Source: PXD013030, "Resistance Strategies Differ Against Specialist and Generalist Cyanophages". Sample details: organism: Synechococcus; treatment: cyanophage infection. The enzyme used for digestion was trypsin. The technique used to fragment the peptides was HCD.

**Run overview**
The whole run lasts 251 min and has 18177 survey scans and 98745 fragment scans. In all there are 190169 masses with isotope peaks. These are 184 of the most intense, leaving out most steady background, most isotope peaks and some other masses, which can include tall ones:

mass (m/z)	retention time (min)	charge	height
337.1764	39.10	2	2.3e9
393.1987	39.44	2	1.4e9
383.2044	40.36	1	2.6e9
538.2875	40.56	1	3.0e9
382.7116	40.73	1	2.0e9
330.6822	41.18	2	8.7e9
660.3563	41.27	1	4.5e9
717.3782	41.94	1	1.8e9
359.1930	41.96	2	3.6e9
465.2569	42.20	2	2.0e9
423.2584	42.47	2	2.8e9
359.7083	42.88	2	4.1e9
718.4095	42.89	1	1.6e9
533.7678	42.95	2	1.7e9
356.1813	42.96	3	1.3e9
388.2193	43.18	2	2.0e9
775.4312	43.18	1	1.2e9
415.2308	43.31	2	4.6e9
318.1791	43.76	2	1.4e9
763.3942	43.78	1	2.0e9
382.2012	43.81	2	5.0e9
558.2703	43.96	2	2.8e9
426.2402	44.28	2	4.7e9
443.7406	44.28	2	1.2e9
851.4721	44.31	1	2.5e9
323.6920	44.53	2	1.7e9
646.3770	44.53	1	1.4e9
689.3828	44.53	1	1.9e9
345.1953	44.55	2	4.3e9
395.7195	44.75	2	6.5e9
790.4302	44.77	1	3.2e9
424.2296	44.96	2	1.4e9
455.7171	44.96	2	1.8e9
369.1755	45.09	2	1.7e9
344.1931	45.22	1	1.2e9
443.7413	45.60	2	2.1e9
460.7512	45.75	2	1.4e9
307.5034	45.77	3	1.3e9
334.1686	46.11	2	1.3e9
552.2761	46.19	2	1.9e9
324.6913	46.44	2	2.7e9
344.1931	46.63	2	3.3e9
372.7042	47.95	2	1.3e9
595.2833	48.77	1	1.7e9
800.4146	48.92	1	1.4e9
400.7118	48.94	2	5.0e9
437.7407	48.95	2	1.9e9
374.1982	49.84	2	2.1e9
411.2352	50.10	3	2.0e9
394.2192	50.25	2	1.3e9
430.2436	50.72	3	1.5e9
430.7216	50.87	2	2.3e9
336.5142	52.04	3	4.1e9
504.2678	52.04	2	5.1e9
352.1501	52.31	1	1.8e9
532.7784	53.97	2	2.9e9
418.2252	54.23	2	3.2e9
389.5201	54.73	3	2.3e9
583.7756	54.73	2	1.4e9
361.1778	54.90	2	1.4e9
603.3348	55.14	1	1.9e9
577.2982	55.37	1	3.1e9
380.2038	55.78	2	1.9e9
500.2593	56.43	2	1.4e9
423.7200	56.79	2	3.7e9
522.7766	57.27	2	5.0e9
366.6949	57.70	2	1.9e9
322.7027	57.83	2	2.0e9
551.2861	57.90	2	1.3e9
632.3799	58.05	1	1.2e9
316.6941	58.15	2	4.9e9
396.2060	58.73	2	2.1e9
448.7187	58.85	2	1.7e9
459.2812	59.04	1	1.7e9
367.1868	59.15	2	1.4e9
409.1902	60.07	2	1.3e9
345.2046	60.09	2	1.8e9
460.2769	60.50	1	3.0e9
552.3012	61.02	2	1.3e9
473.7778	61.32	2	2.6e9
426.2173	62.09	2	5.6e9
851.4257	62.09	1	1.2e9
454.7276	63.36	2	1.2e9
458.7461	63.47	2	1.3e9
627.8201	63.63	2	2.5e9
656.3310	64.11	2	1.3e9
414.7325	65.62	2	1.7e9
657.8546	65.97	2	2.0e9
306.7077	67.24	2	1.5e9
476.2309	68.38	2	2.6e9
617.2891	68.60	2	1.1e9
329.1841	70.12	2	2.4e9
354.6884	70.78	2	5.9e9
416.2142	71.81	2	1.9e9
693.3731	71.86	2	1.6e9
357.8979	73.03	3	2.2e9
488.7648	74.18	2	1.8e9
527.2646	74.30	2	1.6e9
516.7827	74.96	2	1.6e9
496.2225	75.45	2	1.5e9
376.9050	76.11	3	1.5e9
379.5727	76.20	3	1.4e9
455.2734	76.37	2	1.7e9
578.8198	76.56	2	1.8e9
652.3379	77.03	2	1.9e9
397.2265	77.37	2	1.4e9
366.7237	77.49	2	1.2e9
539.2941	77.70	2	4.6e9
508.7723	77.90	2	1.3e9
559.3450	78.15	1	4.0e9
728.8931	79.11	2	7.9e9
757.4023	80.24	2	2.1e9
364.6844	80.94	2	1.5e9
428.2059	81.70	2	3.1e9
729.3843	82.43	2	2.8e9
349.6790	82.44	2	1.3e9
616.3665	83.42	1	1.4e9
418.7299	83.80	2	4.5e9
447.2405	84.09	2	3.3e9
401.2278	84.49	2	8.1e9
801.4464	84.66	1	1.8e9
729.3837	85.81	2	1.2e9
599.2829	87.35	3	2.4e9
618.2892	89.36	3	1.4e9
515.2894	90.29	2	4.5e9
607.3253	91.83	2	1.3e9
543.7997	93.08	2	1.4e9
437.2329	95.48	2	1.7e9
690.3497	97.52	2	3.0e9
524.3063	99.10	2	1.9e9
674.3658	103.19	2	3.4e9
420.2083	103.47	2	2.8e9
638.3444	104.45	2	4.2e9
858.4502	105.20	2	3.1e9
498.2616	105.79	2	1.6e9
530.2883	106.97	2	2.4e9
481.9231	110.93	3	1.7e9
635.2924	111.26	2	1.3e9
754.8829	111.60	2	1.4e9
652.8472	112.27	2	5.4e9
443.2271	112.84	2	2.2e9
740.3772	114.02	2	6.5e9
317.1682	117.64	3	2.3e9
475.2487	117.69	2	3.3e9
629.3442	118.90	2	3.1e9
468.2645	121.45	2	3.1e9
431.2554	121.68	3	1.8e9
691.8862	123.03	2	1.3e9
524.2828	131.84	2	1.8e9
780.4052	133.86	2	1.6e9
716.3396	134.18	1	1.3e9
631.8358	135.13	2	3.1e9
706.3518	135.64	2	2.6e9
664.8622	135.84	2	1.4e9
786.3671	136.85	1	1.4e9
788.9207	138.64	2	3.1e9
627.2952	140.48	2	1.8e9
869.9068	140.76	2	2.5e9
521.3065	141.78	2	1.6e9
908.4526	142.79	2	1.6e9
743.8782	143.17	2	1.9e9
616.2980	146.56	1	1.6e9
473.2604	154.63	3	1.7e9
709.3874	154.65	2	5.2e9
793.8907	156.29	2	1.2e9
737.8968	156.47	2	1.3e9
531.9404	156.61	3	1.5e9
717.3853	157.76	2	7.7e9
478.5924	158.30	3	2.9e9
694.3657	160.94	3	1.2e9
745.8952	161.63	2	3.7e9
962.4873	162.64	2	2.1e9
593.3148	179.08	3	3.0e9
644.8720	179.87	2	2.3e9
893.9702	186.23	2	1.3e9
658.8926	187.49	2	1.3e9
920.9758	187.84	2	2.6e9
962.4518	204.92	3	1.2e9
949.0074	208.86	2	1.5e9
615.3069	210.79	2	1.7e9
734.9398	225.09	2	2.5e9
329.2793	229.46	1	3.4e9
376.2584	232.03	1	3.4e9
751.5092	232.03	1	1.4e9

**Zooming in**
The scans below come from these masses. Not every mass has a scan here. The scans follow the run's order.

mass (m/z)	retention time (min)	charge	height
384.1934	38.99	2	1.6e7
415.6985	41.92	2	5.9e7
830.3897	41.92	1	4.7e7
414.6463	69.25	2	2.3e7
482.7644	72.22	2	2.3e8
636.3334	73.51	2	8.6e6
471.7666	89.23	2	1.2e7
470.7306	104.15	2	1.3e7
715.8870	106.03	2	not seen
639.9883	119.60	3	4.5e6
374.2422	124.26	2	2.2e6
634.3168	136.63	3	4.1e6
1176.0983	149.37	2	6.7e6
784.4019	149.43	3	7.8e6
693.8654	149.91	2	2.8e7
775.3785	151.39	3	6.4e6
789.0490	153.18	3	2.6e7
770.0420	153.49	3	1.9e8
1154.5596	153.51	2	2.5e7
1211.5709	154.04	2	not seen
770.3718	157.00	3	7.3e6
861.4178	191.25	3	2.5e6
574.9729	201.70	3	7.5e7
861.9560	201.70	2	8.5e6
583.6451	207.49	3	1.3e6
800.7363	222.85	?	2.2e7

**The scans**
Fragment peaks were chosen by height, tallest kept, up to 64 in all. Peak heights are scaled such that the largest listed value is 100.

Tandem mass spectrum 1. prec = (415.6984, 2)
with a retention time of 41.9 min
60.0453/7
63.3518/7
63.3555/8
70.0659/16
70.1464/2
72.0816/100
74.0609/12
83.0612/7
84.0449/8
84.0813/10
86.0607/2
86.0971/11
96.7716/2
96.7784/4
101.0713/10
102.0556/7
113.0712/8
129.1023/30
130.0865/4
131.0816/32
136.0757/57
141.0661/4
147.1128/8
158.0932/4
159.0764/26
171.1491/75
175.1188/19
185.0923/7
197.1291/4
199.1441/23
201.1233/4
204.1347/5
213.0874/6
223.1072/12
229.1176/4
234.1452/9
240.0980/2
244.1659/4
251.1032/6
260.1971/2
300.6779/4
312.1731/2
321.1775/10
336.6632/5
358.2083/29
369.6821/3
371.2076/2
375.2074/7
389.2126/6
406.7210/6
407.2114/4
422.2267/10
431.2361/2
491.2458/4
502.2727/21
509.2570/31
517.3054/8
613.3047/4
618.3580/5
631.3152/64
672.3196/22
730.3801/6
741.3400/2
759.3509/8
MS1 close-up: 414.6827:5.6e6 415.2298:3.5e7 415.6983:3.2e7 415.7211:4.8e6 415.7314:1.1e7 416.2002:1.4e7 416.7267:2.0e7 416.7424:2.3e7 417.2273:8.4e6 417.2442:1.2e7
Top hit: ASYSTSSK
Match confidence: confident
Annotated peaks: 60.05 imm. S, 74.06 imm. T, 84.08 imm. K-NH3, 129.10 y(1)-H2O, 130.09 y(1)-NH3, 131.08 a(2), 136.08 imm. Y, 141.07 b(2)-H2O, 147.11 y(1), 159.08 b(2), 234.15 y(2), 321.18 y(3), 336.66 y(6)^2, 422.23 y(4), 491.25 y(5)-H2O, 509.26 y(5), 672.32 y(6), 741.34 y(7)-H2O, 759.35 y(7)

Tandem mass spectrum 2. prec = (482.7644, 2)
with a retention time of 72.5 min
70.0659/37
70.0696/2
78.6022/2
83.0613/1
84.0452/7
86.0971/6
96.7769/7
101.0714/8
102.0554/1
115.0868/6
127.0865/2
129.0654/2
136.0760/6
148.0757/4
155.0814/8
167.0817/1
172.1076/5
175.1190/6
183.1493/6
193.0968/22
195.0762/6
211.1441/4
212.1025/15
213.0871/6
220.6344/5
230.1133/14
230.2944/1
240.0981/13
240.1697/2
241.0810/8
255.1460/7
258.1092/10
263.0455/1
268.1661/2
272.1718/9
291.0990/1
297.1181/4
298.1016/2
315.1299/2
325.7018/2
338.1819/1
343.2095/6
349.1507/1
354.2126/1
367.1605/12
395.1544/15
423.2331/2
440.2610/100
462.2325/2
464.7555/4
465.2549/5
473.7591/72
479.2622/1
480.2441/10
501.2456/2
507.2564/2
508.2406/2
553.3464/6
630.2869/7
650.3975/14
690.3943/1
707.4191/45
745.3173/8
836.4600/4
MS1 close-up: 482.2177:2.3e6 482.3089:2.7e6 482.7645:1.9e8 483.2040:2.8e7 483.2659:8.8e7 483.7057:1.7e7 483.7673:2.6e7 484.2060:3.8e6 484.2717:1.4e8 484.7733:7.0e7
Top hit: QEGPLPAPR
Match confidence: confident
Annotated peaks: 70.07 imm. P, 84.05 imm. E-H2O, 86.10 imm. L/I, 101.07 a(1), 102.06 imm. E, 127.09 internal GP-CO, 155.08 internal GP, 175.12 y(1), 183.15 internal PL-CO, 211.14 internal PL, 220.63 y(4)^2, 230.11 a(2), 240.10 b(2)-H2O, 241.08 b(2)-NH3, 255.15 y(2)-NH3, 258.11 b(2), 268.17 internal GPL, 272.17 y(2), 297.12 b(3)-H2O, 298.10 b(3)-NH3, 315.13 b(3), 325.70 y(6)^2, 343.21 y(3), 354.21 y(7)^2, 395.15 b(4)-NH3, 423.23 y(4)-NH3, 440.26 y(4), 473.76 precursor-H2O^2, 507.26 b(5)-H2O, 508.24 b(5)-NH3, 553.35 y(5), 650.40 y(6), 690.39 y(7)-NH3, 707.42 y(7), 836.46 y(8)

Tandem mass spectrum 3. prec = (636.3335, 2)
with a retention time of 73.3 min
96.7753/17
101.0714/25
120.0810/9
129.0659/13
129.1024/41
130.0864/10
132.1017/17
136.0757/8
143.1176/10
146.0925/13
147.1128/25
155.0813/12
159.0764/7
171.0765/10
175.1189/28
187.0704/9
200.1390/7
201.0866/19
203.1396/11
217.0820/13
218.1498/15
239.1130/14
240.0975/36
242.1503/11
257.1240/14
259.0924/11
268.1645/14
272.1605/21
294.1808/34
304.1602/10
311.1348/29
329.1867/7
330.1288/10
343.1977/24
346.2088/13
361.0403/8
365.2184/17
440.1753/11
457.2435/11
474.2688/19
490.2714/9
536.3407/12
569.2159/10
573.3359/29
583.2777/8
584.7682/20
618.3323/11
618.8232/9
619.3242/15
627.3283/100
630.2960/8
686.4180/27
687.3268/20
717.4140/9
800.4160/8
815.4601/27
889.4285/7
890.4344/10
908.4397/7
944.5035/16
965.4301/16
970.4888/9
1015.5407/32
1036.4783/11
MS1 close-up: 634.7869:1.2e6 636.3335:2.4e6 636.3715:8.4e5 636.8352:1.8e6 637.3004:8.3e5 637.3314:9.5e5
Top hit: QQAEEIVQQAK
Match confidence: confident
Annotated peaks: 101.07 a(1), 129.10 y(1)-H2O, 130.09 y(1)-NH3, 147.11 y(1), 200.14 y(2)-H2O, 201.09 internal AE, 218.15 y(2), 239.11 b(2)-H2O, 240.10 b(2)-NH3, 257.12 b(2), 259.09 internal EE, 311.13 b(3)-NH3, 330.13 internal AEE, 346.21 y(3), 440.18 b(4)-NH3, 457.24 y(4)-NH3, 474.27 y(4), 569.22 b(5)-NH3, 573.34 y(5), 627.33 precursor-H2O^2, 686.42 y(6), 815.46 y(7), 908.44 b(8)-H2O, 944.50 y(8), 1015.54 y(9)

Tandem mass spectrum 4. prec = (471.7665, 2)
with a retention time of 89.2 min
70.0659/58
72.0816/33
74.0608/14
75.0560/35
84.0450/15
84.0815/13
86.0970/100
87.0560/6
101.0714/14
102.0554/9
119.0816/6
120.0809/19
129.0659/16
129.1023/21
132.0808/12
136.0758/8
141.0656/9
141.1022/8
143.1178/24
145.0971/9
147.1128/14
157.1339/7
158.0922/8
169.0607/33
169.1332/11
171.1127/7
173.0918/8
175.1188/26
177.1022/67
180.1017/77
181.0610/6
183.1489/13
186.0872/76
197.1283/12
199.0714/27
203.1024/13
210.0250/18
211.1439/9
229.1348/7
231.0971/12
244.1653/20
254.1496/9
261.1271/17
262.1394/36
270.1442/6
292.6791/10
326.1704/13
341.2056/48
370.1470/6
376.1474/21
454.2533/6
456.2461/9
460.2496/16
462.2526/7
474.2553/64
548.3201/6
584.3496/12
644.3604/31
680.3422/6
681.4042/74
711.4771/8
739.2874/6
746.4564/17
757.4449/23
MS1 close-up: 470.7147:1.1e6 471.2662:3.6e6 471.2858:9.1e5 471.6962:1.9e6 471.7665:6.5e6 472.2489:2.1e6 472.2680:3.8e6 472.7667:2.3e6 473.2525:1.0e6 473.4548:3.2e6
Top hit: GQLGIPTEK
Match confidence: confident
Annotated peaks: 70.07 imm. P, 74.06 imm. T, 84.05 imm. E-H2O, 84.08 imm. K-NH3, 86.10 imm. L/I, 101.07 imm. Q, 102.06 imm. E, 129.10 y(1)-H2O, 147.11 y(1), 158.09 a(2), 169.06 b(2)-NH3, 186.09 b(2), 456.25 y(4)-H2O, 474.26 y(4), 548.32 b(6)-H2O, 644.36 y(6), 757.44 y(7)

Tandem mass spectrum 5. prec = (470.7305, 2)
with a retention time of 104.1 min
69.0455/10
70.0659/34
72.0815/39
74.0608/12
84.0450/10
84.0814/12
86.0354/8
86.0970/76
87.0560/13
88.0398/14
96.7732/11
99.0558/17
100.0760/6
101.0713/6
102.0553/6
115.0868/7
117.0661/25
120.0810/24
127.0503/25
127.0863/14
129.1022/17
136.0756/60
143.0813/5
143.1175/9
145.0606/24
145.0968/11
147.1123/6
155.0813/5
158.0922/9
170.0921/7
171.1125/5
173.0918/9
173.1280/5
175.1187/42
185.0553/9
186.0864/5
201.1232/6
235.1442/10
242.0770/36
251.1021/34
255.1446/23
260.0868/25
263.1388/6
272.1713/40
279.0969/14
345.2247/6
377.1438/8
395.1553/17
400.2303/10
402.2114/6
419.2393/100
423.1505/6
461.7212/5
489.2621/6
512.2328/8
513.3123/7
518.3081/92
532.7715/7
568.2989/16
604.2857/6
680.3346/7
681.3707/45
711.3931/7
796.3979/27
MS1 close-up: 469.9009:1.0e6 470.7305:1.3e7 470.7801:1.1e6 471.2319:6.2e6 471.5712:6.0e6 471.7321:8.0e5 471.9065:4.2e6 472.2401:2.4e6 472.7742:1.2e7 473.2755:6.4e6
Top hit: GSDYVFPR
Match confidence: confident
Annotated peaks: 70.07 imm. P, 72.08 imm. V, 88.04 imm. D, 117.07 a(2), 120.08 imm. F, 127.05 b(2)-H2O, 136.08 imm. Y, 145.06 b(2), 158.09 y(1)-NH3, 175.12 y(1), 235.14 internal YV-CO, 242.08 b(3)-H2O, 251.10 internal DY-CO, 255.14 y(2)-NH3, 260.09 b(3), 263.14 internal YV, 272.17 y(2), 279.10 internal DY, 395.16 a(4), 402.21 y(3)-NH3, 419.24 y(3), 423.15 b(4), 461.72 precursor-H2O^2, 518.31 y(4), 681.37 y(5), 796.40 y(6)

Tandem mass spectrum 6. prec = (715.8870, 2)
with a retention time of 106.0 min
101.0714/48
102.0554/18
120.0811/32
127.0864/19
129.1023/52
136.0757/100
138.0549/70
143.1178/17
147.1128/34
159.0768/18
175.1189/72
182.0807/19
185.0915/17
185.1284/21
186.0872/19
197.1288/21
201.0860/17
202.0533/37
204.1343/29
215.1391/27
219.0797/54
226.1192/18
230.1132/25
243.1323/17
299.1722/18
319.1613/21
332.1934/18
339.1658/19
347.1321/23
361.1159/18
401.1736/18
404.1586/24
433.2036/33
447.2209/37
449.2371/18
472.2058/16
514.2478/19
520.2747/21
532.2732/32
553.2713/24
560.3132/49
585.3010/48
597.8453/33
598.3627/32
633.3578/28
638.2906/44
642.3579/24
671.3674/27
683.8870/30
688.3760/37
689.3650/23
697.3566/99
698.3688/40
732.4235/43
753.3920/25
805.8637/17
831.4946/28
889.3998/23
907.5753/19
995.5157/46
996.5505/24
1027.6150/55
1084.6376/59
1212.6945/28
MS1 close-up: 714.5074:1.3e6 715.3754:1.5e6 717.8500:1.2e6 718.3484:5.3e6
Top hit: AM(+15.99)QGPVVVLAGGSTK
Match confidence: confident
Annotated peaks: 101.07 imm. Q, 129.10 y(1)-H2O, 147.11 y(1), 186.09 internal AGG, 219.08 b(2), 299.17 internal LAGG, 404.16 b(4), 449.24 y(5), 520.27 y(6), 597.85 y(13)-H2O^2, 633.36 y(7), 671.37 y(14)-H2O^2, 683.89 precursor-CH4SO^2, 732.42 y(8), 831.49 y(9), 1027.62 y(11), 1084.64 y(12), 1212.69 y(13)

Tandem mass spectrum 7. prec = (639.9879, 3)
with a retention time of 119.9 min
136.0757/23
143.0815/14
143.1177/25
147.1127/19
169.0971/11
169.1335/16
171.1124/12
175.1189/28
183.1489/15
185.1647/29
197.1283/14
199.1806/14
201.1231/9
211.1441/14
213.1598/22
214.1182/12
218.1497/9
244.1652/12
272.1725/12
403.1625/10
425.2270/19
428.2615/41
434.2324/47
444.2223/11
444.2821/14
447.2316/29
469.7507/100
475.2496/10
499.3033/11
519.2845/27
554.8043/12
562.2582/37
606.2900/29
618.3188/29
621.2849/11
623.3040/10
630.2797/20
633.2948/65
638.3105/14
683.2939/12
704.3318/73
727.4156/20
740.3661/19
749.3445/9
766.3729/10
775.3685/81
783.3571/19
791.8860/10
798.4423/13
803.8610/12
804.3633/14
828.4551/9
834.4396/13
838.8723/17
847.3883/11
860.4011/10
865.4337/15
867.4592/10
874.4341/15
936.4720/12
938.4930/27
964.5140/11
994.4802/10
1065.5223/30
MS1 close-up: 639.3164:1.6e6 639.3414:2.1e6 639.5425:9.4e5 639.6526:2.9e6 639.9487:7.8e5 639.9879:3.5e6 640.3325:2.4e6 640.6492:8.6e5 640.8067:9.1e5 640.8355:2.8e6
Top hit: VPLVM(+15.99)DAGDHNADYLAAK at M+2
Match confidence: possible
Annotated peaks: 136.08 imm. Y, 147.11 y(1), 169.13 a(2), 197.13 b(2), 201.12 y(2)-NH3, 218.15 y(2), 606.29 y(17)^3, 803.86 y(15)^2, 804.36 y(15)^2+i, 860.40 y(16)^2, 865.43 y(8)

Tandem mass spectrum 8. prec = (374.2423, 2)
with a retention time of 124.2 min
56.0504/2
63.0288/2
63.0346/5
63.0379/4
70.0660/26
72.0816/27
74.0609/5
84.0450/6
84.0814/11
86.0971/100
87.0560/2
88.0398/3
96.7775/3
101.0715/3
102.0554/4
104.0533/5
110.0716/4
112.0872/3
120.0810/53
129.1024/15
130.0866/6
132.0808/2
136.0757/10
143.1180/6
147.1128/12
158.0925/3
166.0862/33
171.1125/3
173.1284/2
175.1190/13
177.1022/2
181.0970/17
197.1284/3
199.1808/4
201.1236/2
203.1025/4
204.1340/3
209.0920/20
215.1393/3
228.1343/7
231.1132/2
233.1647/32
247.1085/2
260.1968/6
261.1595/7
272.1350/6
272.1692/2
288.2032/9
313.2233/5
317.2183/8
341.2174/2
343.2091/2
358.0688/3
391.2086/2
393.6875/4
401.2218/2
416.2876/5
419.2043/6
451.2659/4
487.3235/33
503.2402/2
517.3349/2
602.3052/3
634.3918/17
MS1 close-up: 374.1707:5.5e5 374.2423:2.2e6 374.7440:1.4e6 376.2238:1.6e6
Top hit: LFAVGLK
Match confidence: confident
Annotated peaks: 72.08 imm. V, 84.08 imm. K-NH3, 86.10 imm. L/I, 120.08 imm. F, 129.10 y(1)-H2O, 130.09 y(1)-NH3, 143.12 internal AV-CO, 147.11 y(1), 171.11 internal AV, 228.13 internal AVG, 233.16 a(2), 260.20 y(2), 261.16 b(2), 317.22 y(3), 341.22 internal AVGL, 416.29 y(4), 487.32 y(5), 634.39 y(6)

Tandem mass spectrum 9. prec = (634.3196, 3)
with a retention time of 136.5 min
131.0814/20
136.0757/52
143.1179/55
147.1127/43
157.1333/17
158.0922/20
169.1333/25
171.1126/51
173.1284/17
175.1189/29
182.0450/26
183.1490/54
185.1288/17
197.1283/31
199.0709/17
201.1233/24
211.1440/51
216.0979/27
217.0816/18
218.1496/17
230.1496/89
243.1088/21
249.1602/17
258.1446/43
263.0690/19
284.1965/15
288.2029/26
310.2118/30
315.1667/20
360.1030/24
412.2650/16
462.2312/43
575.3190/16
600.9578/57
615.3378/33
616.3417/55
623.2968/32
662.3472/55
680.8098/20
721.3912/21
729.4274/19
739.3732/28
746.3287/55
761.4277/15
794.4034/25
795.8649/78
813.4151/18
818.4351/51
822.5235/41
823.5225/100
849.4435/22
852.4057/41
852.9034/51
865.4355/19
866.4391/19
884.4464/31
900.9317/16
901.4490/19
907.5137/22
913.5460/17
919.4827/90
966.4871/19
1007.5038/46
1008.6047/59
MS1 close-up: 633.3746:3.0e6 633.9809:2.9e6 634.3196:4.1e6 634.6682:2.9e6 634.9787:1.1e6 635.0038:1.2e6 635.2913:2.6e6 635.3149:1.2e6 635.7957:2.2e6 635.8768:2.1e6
Top hit: VPLVMDAGDHNADYLAAK at M+1
Match confidence: probable
Annotated peaks: 136.08 imm. Y, 147.11 y(1), 169.13 a(2), 197.13 b(2), 201.12 y(2)-NH3, 218.15 y(2), 310.21 b(3), 600.96 y(17)^3, 623.30 y(12)^2, 662.35 y(6)-H2O, 680.81 y(13)^2, 746.33 y(14)^2, 795.86 y(15)^2, 852.41 y(16)^2, 852.90 y(16)^2+i, 865.44 y(8), 866.44 y(8)+i, 900.93 y(17)^2

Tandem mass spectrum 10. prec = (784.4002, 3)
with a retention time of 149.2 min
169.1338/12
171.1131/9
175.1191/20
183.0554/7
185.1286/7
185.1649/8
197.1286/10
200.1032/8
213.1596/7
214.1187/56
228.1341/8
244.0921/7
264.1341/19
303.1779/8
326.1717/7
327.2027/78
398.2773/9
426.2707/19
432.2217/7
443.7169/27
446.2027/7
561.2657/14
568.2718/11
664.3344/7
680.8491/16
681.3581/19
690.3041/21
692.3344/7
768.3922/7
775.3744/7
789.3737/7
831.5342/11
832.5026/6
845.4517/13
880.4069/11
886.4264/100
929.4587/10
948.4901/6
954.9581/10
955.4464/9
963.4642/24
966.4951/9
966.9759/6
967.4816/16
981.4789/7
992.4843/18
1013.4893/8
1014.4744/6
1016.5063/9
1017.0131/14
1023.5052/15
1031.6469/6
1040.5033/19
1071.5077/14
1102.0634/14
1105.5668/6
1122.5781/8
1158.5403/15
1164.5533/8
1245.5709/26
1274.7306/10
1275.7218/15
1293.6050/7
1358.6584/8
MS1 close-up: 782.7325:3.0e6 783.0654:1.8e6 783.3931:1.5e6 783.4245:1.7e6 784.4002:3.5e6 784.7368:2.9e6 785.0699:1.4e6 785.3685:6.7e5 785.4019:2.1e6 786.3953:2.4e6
Top hit: VNLVPVENQLSSGQPVEEEQR
Match confidence: confident
Annotated peaks: 169.13 internal VP-CO, 175.12 y(1), 185.16 internal LV-CO, 197.13 internal VP, 213.16 internal LV, 214.12 b(2), 228.13 internal NL, 244.09 internal EN, 303.18 y(2), 326.17 internal PVE, 327.20 b(3), 398.28 a(4), 426.27 b(4), 432.22 y(3), 443.72 y(7)^2, 561.27 y(4), 568.27 internal PVENQ, 681.36 internal PVENQL, 690.30 y(5), 789.37 y(6), 886.43 y(7), 954.96 y(17)-NH3^2, 963.46 y(17)^2, 1071.51 y(9), 1158.54 y(10), 1245.57 y(11), 1358.66 y(12)

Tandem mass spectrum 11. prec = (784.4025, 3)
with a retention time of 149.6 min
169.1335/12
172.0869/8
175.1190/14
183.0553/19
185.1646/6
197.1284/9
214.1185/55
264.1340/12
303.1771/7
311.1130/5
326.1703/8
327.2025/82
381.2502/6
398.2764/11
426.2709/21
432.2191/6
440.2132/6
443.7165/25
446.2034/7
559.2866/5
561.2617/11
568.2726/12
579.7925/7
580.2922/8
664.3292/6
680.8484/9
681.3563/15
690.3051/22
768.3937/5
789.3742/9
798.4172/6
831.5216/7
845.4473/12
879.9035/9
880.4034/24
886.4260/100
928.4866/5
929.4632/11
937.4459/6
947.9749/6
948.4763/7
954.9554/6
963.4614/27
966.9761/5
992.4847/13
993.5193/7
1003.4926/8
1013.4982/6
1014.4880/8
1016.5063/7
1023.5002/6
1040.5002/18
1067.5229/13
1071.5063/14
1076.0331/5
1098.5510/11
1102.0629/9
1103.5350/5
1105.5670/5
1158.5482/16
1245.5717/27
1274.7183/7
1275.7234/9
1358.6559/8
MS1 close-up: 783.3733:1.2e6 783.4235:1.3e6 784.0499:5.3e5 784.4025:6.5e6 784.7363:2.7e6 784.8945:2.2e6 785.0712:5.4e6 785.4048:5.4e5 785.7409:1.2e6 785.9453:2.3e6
Same precursor as scan 10 and at about the same time. The peaks in common include scan 10's y(6), y(7), y(7)^2, y(9), y(10), y(11), y(12) and y(17)^2.
Top hit: VNLVPVENQLSSGQPVEEEQR
Match confidence: confident
Annotated peaks: 169.13 internal VP-CO, 175.12 y(1), 197.13 internal VP, 214.12 b(2), 303.18 y(2), 326.17 internal PVE, 327.20 b(3), 398.28 a(4), 426.27 b(4), 432.22 y(3), 440.21 internal PVEN, 443.72 y(7)^2, 561.26 y(4), 568.27 internal PVENQ, 681.36 internal PVENQL, 690.31 y(5), 789.37 y(6), 886.43 y(7), 954.96 y(17)-NH3^2, 963.46 y(17)^2, 1014.49 y(8), 1071.51 y(9), 1158.55 y(10), 1245.57 y(11), 1358.66 y(12)

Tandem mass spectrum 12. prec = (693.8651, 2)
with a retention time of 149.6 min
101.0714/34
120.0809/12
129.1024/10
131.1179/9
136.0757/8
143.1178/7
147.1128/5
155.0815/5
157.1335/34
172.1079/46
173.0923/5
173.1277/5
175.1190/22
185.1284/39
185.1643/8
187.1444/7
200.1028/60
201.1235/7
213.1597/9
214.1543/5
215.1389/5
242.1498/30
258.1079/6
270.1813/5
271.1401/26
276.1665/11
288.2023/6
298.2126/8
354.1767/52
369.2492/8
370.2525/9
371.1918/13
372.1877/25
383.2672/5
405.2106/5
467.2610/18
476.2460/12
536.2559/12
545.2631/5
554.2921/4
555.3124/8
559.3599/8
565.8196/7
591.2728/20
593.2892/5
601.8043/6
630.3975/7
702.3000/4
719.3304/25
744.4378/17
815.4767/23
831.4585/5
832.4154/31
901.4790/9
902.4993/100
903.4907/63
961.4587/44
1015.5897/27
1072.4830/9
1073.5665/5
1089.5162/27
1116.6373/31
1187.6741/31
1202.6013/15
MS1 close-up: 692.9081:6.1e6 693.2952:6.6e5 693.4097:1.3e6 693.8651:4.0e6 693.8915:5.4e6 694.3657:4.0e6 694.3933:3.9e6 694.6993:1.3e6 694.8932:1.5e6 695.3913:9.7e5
Top hit: AILQELQDAETR
Match confidence: confident
Annotated peaks: 101.07 imm. Q, 157.13 a(2), 175.12 y(1), 185.13 b(2), 276.17 y(2), 298.21 b(3), 371.19 internal LQE, 405.21 y(3), 476.25 y(4), 536.26 y(9)-H2O^2, 545.26 y(9)^2, 555.31 b(5), 591.27 y(5), 593.29 y(10)-NH3^2, 601.80 y(10)^2, 702.30 y(6)-NH3, 719.33 y(6), 832.42 y(7), 961.46 y(8), 1072.48 y(9)-NH3, 1089.52 y(9), 1202.60 y(10)

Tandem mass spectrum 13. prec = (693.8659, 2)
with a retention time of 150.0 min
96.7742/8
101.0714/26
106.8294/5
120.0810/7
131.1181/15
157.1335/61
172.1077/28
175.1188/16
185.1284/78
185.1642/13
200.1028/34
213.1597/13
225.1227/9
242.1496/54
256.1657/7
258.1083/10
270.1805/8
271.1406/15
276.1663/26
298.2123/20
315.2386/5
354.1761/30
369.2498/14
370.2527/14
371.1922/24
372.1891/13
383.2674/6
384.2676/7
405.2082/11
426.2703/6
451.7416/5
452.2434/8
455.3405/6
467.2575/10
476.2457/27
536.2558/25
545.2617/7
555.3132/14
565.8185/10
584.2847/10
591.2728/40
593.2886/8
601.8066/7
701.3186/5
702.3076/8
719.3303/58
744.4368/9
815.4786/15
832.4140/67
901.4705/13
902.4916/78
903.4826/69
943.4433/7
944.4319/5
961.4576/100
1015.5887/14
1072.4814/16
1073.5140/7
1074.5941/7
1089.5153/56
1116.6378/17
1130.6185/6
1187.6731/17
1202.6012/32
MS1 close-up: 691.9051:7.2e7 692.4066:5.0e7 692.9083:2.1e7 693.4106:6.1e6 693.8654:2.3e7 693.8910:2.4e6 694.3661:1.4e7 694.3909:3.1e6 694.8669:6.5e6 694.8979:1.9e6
The same precursor as scan 12 and at about the same time. The peaks in common include scan 12's y(5), y(6), y(7), y(8), y(9), y(9)^2, y(10) and y(10)^2.
Top hit: AILQELQDAETR
Match confidence: confident
Annotated peaks: 101.07 imm. Q, 157.13 a(2), 175.12 y(1), 185.13 b(2), 242.15 internal LQ, 258.11 internal QE, 276.17 y(2), 298.21 b(3), 371.19 internal LQE, 405.21 y(3), 426.27 b(4), 476.25 y(4), 536.26 y(9)-H2O^2, 545.26 y(9)^2, 555.31 b(5), 591.27 y(5), 593.29 y(10)-NH3^2, 601.81 y(10)^2, 701.32 y(6)-H2O, 702.31 y(6)-NH3, 719.33 y(6), 832.41 y(7), 943.44 y(8)-H2O, 944.43 y(8)-NH3, 961.46 y(8), 1072.48 y(9)-NH3, 1089.52 y(9), 1202.60 y(10)

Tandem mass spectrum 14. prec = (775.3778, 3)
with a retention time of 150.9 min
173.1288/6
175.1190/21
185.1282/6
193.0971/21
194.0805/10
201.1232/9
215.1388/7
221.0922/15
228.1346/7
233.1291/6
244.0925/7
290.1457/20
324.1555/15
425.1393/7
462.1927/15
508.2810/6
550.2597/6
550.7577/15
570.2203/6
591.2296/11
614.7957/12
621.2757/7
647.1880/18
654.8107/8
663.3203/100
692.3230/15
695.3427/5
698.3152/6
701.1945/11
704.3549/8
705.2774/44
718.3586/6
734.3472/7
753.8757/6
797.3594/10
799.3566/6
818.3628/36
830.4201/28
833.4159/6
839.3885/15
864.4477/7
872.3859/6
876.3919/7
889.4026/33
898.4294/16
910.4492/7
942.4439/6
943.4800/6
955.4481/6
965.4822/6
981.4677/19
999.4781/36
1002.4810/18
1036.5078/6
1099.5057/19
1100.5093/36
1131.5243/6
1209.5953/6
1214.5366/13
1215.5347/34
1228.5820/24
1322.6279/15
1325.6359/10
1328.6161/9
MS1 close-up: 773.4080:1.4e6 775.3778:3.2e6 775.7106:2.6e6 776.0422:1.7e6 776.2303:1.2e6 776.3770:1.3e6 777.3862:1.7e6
Top hit: no peptide assigned

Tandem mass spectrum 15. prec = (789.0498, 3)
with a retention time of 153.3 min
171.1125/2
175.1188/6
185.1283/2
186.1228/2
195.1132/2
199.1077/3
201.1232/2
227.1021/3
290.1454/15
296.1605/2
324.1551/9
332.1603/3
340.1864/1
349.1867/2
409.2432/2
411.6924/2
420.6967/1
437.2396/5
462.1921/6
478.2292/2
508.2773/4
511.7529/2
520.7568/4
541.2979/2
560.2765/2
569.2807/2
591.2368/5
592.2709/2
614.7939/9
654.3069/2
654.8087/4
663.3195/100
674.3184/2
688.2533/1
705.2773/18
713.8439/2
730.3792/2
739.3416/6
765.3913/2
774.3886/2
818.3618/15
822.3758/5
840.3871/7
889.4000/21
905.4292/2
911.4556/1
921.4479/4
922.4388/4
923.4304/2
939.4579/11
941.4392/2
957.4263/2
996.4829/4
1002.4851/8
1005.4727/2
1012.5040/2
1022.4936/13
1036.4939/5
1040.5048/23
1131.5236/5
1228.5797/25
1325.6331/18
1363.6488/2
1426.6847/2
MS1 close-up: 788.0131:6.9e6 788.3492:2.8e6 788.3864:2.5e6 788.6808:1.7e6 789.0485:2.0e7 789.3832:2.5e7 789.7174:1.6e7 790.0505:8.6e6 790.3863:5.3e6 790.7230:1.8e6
Top hit: (+57.02)-YKENFTVTPPEIALNEGDDR
Match confidence: possible
Could also be: YK(+57.02)ENFTVTPPEIALNEGDDR [unlikely]
Same sequence; the site is what is uncertain.
Annotated peaks (top candidate): 171.11 internal TP-CO, 175.12 y(1), 185.13 internal IA, 195.11 internal PP, 199.11 internal TP, 201.12 internal TV, 227.10 internal PE, 290.15 y(2), 296.16 internal TPP, 324.16 internal PPE, 332.16 b(2)-NH3, 340.19 internal PEI, 349.19 b(2), 411.69 b(6)-H2O^2, 420.70 b(6)^2, 437.24 internal PPEI, 462.19 y(4), 478.23 b(3), 508.28 internal PPEIA, 511.75 b(8)-H2O^2, 520.76 b(8)^2, 560.28 b(9)-H2O^2, 569.28 b(9)^2, 591.24 y(5), 592.27 b(4), 614.79 y(11)^2, 654.81 y(12)-NH3^2, 663.32 y(12)^2, 688.25 y(6)-NH3, 705.28 y(6), 713.84 y(13)^2, 739.34 b(5), 765.39 b(13)-H2O^2, 774.39 b(13)^2, 818.36 y(7), 822.38 b(6)-H2O, 840.39 b(6), 889.40 y(8), 911.46 a(7), 921.45 b(7)-H2O, 939.46 b(7), 1002.49 y(9), 1012.50 a(8), 1022.49 b(8)-H2O, 1040.50 b(8), 1131.52 y(10), 1228.58 y(11), 1325.63 y(12), 1363.65 b(11), 1426.68 y(13)

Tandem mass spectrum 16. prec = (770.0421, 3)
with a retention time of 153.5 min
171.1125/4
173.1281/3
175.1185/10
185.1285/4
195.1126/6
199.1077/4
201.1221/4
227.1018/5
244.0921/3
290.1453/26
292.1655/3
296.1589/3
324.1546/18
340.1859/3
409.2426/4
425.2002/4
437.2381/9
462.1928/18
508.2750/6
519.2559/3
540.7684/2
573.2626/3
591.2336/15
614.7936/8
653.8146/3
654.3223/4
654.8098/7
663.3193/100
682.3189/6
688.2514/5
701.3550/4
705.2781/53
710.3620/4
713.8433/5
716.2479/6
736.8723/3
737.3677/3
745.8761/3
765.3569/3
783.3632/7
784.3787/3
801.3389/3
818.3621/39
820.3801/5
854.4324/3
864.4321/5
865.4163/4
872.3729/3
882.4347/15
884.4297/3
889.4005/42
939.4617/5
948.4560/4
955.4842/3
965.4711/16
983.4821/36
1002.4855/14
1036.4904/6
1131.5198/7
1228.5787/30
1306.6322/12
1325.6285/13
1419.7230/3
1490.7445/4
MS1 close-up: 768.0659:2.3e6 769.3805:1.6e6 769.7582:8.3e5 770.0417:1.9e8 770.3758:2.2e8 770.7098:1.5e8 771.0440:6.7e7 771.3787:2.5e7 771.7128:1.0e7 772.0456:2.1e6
Top hit: YKENFTVTPPEIALNEGDDR
Match confidence: confident
Annotated peaks: 171.11 internal TP-CO, 173.13 internal TV-CO, 175.12 y(1), 185.13 internal IA, 195.11 internal PP, 199.11 internal TP, 201.12 internal TV, 227.10 internal PE, 244.09 internal EN, 290.15 y(2), 292.17 b(2), 296.16 internal TPP, 324.15 internal PPE, 340.19 internal PEI, 425.20 internal TPPE, 437.24 internal PPEI, 462.19 y(4), 508.28 internal PPEIA, 519.26 internal KENF, 540.77 b(9)^2, 591.23 y(5), 614.79 y(11)^2, 653.81 b(11)^2, 654.32 a(5), 654.81 y(12)-NH3^2, 663.32 y(12)^2, 682.32 b(5), 688.25 y(6)-NH3, 701.36 b(12)-H2O^2, 705.28 y(6), 710.36 b(12)^2, 713.84 y(13)^2, 736.87 b(13)-H2O^2, 737.37 b(13)-NH3^2, 745.88 b(13)^2, 765.36 b(6)-H2O, 783.36 b(6), 801.34 y(7)-NH3, 818.36 y(7), 864.43 b(7)-H2O, 865.42 b(7)-NH3, 872.37 y(8)-NH3, 882.43 b(7), 889.40 y(8), 955.48 a(8), 965.47 b(8)-H2O, 983.48 b(8), 1002.49 y(9), 1131.52 y(10), 1228.58 y(11), 1306.63 b(11), 1325.63 y(12), 1419.72 b(12), 1490.74 b(13)

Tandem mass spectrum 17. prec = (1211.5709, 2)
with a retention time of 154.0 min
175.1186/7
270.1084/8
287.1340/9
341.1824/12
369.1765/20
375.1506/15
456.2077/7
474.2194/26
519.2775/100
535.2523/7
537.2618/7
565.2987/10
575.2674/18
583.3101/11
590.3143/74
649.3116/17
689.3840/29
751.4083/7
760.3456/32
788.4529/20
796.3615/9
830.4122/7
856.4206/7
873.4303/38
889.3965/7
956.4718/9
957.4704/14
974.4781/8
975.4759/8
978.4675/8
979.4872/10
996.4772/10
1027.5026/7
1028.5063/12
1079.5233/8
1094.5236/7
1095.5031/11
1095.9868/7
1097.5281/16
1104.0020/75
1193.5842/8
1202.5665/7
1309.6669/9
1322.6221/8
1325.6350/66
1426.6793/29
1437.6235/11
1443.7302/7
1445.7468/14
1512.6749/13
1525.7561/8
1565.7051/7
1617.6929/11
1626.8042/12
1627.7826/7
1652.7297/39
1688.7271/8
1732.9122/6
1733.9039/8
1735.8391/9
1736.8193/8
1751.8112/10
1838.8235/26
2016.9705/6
Top hit: YK(+114.03)ENFTVTPPEIALNEGDDR
Match confidence: unlikely
Annotated peaks: 175.12 y(1), 796.36 b(5), 889.40 y(8), 978.47 b(7)-H2O, 996.48 b(7), 1079.52 b(8)-H2O, 1097.53 b(8), 1202.57 precursor-H2O^2, 1325.64 y(12), 1426.68 y(13), 1525.76 y(14), 1626.80 y(15), 2016.97 y(18)

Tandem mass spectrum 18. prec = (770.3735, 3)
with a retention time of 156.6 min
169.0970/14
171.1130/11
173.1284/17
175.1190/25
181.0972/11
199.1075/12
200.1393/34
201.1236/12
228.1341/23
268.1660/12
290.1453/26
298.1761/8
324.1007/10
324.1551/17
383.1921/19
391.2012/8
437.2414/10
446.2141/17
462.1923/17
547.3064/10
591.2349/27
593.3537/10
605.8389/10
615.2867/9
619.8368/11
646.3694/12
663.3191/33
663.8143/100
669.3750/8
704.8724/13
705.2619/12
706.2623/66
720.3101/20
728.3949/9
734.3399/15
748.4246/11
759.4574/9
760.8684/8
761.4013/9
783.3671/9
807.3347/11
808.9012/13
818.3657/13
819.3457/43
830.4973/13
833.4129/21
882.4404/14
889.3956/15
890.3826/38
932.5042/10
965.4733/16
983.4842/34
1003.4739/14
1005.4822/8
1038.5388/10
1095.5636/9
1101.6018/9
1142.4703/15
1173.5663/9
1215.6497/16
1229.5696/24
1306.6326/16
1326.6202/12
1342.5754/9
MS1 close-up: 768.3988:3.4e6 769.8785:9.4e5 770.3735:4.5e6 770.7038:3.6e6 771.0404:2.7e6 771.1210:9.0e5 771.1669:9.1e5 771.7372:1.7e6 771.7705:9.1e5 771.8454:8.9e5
Against scan 16, the neutral mass is about 0.99 Da heavier. The peaks in common include that scan's b(6), b(7), b(8), b(11), y(1), y(2), y(4) and y(5). Moved by the same mass: scan 16's y(6) to 706.26, y(7) to 819.35, y(8) to 890.38, y(9) to 1003.47, y(11) to 1229.57.
Top hit: YKENFTVTPPEIALN(+0.98)EGDDR
Match confidence: confident
Annotated peaks: 171.11 internal TP-CO, 173.13 internal TV-CO, 175.12 y(1), 181.10 internal TP-H2O, 199.11 internal TP, 201.12 internal TV, 290.15 y(2), 298.18 internal VTP, 324.16 internal PPE, 437.24 internal PPEI, 462.19 y(4), 591.23 y(5), 615.29 y(11)^2, 663.81 y(12)^2, 706.26 y(6), 783.37 b(6), 819.35 y(7), 882.44 b(7), 890.38 y(8), 965.47 b(8)-H2O, 983.48 b(8), 1003.47 y(9), 1229.57 y(11), 1306.63 b(11), 1326.62 y(12)

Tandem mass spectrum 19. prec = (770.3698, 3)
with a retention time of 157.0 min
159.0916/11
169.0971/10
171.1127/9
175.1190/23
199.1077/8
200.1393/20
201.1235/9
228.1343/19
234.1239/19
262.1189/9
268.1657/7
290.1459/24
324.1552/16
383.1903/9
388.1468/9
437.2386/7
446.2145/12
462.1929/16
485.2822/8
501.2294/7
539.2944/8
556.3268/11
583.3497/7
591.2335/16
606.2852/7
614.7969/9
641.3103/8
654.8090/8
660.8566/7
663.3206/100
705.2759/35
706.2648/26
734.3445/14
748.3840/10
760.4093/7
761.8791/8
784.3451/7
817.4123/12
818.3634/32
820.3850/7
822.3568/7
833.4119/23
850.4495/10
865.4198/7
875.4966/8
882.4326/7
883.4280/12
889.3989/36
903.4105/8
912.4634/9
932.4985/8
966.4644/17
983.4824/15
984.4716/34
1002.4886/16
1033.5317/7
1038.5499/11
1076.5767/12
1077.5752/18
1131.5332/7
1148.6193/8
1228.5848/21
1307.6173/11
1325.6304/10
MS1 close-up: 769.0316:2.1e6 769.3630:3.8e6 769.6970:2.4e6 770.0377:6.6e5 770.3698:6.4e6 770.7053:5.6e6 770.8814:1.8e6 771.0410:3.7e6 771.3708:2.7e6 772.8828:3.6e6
The same precursor as scan 18 and at about the same time. A modification may sit on another residue here, which would move the fragments between the two sites. The peaks in common include that scan's y(1), y(2), y(4) and y(5).
Top hit: YKEN(+0.98)FTVTPPEIALNEGDDR
Match confidence: probable
Annotated peaks: 171.11 internal TP-CO, 175.12 y(1), 199.11 internal TP, 200.14 internal LN-CO, 201.12 internal TV, 228.13 internal LN, 290.15 y(2), 324.16 internal PPE, 388.15 y(3)-NH3, 437.24 internal PPEI, 462.19 y(4), 591.23 y(5), 606.29 y(11)-NH3^2, 614.80 y(11)^2, 654.81 y(12)-NH3^2, 663.32 y(12)^2, 705.28 y(6), 784.35 b(6), 818.36 y(7), 865.42 b(7)-H2O, 883.43 b(7), 889.40 y(8), 966.46 b(8)-H2O, 984.47 b(8), 1002.49 y(9), 1131.53 y(10), 1228.58 y(11), 1307.62 b(11), 1325.63 y(12)

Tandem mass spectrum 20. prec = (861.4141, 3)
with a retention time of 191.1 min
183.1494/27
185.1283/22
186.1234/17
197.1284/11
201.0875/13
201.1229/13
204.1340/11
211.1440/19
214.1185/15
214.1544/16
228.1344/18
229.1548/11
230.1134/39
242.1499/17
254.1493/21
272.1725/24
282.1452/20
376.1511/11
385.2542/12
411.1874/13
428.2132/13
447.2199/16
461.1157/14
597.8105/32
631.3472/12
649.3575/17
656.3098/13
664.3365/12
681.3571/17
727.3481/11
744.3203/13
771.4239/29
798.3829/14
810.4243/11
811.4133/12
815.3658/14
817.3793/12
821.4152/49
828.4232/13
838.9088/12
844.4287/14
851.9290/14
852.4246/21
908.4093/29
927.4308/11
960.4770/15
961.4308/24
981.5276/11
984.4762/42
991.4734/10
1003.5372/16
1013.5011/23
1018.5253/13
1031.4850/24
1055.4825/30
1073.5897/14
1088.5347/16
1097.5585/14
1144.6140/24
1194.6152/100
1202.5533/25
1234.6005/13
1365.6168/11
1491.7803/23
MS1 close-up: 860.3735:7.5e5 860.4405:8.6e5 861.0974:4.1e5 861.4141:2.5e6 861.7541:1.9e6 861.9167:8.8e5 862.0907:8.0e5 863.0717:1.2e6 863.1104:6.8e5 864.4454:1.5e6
Top hit: (+57.02)-QLEPGVFSGSEAEPLYGDTYLPR
Match confidence: unlikely
Could also be: QLE(+57.02)PGVFSGSEAEPLYGDTYLPR [unlikely]
Same sequence; the site is what is uncertain.
Annotated peaks (top candidate): 254.15 internal PGV, 272.17 y(2), 282.15 b(2)-NH3, 385.25 y(3), 411.19 b(3)-NH3, 428.21 b(3), 597.81 y(10)^2, 631.35 y(5)-H2O, 649.36 y(5), 664.34 b(6)-NH3, 681.36 b(6), 821.42 y(7), 828.42 b(7), 984.48 y(8), 1097.56 y(9), 1194.62 y(10)

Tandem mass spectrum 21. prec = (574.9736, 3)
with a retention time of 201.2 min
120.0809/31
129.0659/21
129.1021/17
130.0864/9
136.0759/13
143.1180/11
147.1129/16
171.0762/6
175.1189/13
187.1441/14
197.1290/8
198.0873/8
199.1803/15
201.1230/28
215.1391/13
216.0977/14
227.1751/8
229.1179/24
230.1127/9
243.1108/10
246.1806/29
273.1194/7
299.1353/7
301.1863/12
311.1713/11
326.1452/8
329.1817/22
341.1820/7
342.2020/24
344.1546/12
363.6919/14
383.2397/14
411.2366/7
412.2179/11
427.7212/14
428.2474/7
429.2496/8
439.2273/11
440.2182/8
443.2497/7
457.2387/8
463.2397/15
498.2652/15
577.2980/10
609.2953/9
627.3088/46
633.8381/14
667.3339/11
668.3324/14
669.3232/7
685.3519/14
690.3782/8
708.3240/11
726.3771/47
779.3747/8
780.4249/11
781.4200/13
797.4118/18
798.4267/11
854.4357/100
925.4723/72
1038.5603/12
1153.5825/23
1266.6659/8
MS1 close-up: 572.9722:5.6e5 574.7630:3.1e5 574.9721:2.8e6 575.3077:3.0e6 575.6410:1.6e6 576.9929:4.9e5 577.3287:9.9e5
Top hit: AGNTLLDIAGAVEDHVK
Match confidence: confident
Annotated peaks: 129.07 b(2), 129.10 y(1)-H2O, 130.09 y(1)-NH3, 147.11 y(1), 187.14 internal TL-CO, 197.13 internal TL-H2O, 198.09 internal NT-H2O, 199.18 internal LL-CO, 201.12 internal LD-CO, 215.14 internal TL, 216.10 internal NT, 227.18 internal LL, 229.12 internal LD, 243.11 b(3), 246.18 y(2), 273.12 internal GNT, 311.17 internal NTL-H2O, 326.15 b(4)-H2O, 329.18 internal NTL, 342.20 internal LLD, 344.15 b(4), 363.69 y(6)^2, 383.24 y(3), 427.72 y(8)^2, 439.23 b(5)-H2O, 440.22 b(5)-NH3, 443.25 internal TLLD, 457.24 b(5), 463.24 y(9)^2, 498.27 y(4), 577.30 y(11)^2, 609.30 y(5)-H2O, 627.31 y(5), 633.84 y(12)^2, 667.33 b(7)-H2O, 685.35 b(7), 690.38 y(13)^2, 726.38 y(6), 780.42 b(8)-H2O, 797.41 y(7), 798.43 b(8), 854.44 y(8), 925.47 y(9), 1038.56 y(10), 1153.58 y(11), 1266.67 y(12)

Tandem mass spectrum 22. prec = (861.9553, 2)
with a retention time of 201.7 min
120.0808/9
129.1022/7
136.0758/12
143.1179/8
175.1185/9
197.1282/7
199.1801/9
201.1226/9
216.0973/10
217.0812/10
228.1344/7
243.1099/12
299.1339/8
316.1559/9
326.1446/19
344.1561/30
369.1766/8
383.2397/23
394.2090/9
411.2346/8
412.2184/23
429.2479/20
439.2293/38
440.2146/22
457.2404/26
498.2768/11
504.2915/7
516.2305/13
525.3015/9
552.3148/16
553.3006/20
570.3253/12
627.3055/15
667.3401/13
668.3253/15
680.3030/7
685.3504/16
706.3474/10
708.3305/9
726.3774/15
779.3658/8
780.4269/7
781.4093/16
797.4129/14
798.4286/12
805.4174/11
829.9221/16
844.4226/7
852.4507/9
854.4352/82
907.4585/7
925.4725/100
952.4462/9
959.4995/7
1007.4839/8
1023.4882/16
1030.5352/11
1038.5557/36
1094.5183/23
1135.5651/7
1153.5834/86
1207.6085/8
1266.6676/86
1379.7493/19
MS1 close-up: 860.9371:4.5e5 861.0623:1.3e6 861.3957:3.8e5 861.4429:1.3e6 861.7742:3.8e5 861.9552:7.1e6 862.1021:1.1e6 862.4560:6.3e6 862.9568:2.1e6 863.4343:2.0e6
Same neutral mass as scan 21, in a different charge state. Shared peaks include that scan's y(5), y(6), y(7), y(8), y(9), y(10), y(11) and y(12).
Top hit: AGNTLLDIAGAVEDHVK
Match confidence: confident
Annotated peaks: 129.10 y(1)-H2O, 216.10 internal NT, 228.13 internal GAV, 243.11 b(3), 326.14 b(4)-H2O, 344.16 b(4), 383.24 y(3), 429.25 a(5), 439.23 b(5)-H2O, 440.21 b(5)-NH3, 457.24 b(5), 552.31 b(6)-H2O, 553.30 b(6)-NH3, 570.33 b(6), 627.31 y(5), 667.34 b(7)-H2O, 668.33 b(7)-NH3, 685.35 b(7), 726.38 y(6), 780.43 b(8)-H2O, 781.41 b(8)-NH3, 797.41 y(7), 798.43 b(8), 852.45 b(9)-NH3, 854.44 y(8), 907.46 y(9)-H2O, 925.47 y(9), 1038.56 y(10), 1135.57 y(11)-H2O, 1153.58 y(11), 1266.67 y(12), 1379.75 y(13)

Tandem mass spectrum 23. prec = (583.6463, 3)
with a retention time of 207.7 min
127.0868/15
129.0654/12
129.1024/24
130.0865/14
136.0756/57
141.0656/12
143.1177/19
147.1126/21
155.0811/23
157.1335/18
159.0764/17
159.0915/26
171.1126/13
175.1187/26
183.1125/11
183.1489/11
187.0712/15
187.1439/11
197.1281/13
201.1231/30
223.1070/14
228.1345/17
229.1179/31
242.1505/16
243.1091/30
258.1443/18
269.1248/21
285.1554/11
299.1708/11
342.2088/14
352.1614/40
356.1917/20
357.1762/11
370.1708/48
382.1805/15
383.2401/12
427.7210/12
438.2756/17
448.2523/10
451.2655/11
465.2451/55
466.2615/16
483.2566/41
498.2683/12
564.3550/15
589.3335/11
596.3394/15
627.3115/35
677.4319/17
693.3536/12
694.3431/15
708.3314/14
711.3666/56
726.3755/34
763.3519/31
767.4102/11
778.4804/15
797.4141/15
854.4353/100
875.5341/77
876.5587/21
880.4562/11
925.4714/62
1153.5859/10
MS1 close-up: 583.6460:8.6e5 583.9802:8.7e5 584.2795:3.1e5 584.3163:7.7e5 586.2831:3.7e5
Compared with scan 21, the neutral mass is about 26.02 Da heavier. The peaks in common include scan 21's y(4), y(5), y(6), y(7), y(8), y(8)^2, y(9) and y(11). Moved by the same mass: scan 21's b(2) to 155.08, b(3) to 269.12, b(4) to 370.17, b(5) to 483.26, b(7) to 711.37.
Top hit: (+26.02)-AGNTLLDIAGAVEDHVK
Match confidence: probable
Annotated peaks: 127.09 a(2), 129.07 internal AG, 129.10 y(1)-H2O, 130.09 y(1)-NH3, 143.12 internal AV-CO, 147.11 y(1), 155.08 b(2), 171.11 internal AV, 201.12 internal LD-CO, 228.13 internal GAV, 229.12 internal LD, 242.15 internal IAG, 269.12 b(3), 299.17 internal AGAV, 352.16 b(4)-H2O, 357.18 internal DIAG, 370.17 b(4), 383.24 y(3), 427.72 y(8)^2, 465.25 b(5)-H2O, 483.26 b(5), 498.27 y(4), 596.34 b(6), 627.31 y(5), 693.35 b(7)-H2O, 694.34 b(7)-NH3, 711.37 b(7), 726.38 y(6), 797.41 y(7), 854.44 y(8), 925.47 y(9), 1153.59 y(11)

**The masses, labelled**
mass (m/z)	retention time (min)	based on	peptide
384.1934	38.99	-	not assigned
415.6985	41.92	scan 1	ASYSTSSK
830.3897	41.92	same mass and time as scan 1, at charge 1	ASYSTSSK
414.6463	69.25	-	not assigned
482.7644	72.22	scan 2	QEGPLPAPR
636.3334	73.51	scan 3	QQAEEIVQQAK
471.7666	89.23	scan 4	GQLGIPTEK
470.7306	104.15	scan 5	GSDYVFPR
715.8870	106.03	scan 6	AM(+15.99)QGPVVVLAGGSTK
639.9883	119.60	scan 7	VPLVM(+15.99)DAGDHNADYLAAK at M+2 (uncertain)
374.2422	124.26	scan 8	LFAVGLK
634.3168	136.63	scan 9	VPLVMDAGDHNADYLAAK at M+1
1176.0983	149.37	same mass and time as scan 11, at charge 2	VNLVPVENQLSSGQPVEEEQR
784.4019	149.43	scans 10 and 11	VNLVPVENQLSSGQPVEEEQR
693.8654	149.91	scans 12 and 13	AILQELQDAETR
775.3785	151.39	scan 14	not assigned
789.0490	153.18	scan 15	(+57.02)-YKENFTVTPPEIALNEGDDR (only a guess)
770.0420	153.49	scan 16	YKENFTVTPPEIALNEGDDR
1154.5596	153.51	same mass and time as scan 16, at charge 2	YKENFTVTPPEIALNEGDDR
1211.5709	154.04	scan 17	YK(+114.03)ENFTVTPPEIALNEGDDR (only a guess)
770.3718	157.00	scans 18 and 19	YKENFTVTPPEIALN(+0.98)EGDDR
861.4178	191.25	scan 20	(+57.02)-QLEPGVFSGSEAEPLYGDTYLPR (only a guess)
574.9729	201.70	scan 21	AGNTLLDIAGAVEDHVK
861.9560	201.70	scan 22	AGNTLLDIAGAVEDHVK
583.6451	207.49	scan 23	(+26.02)-AGNTLLDIAGAVEDHVK
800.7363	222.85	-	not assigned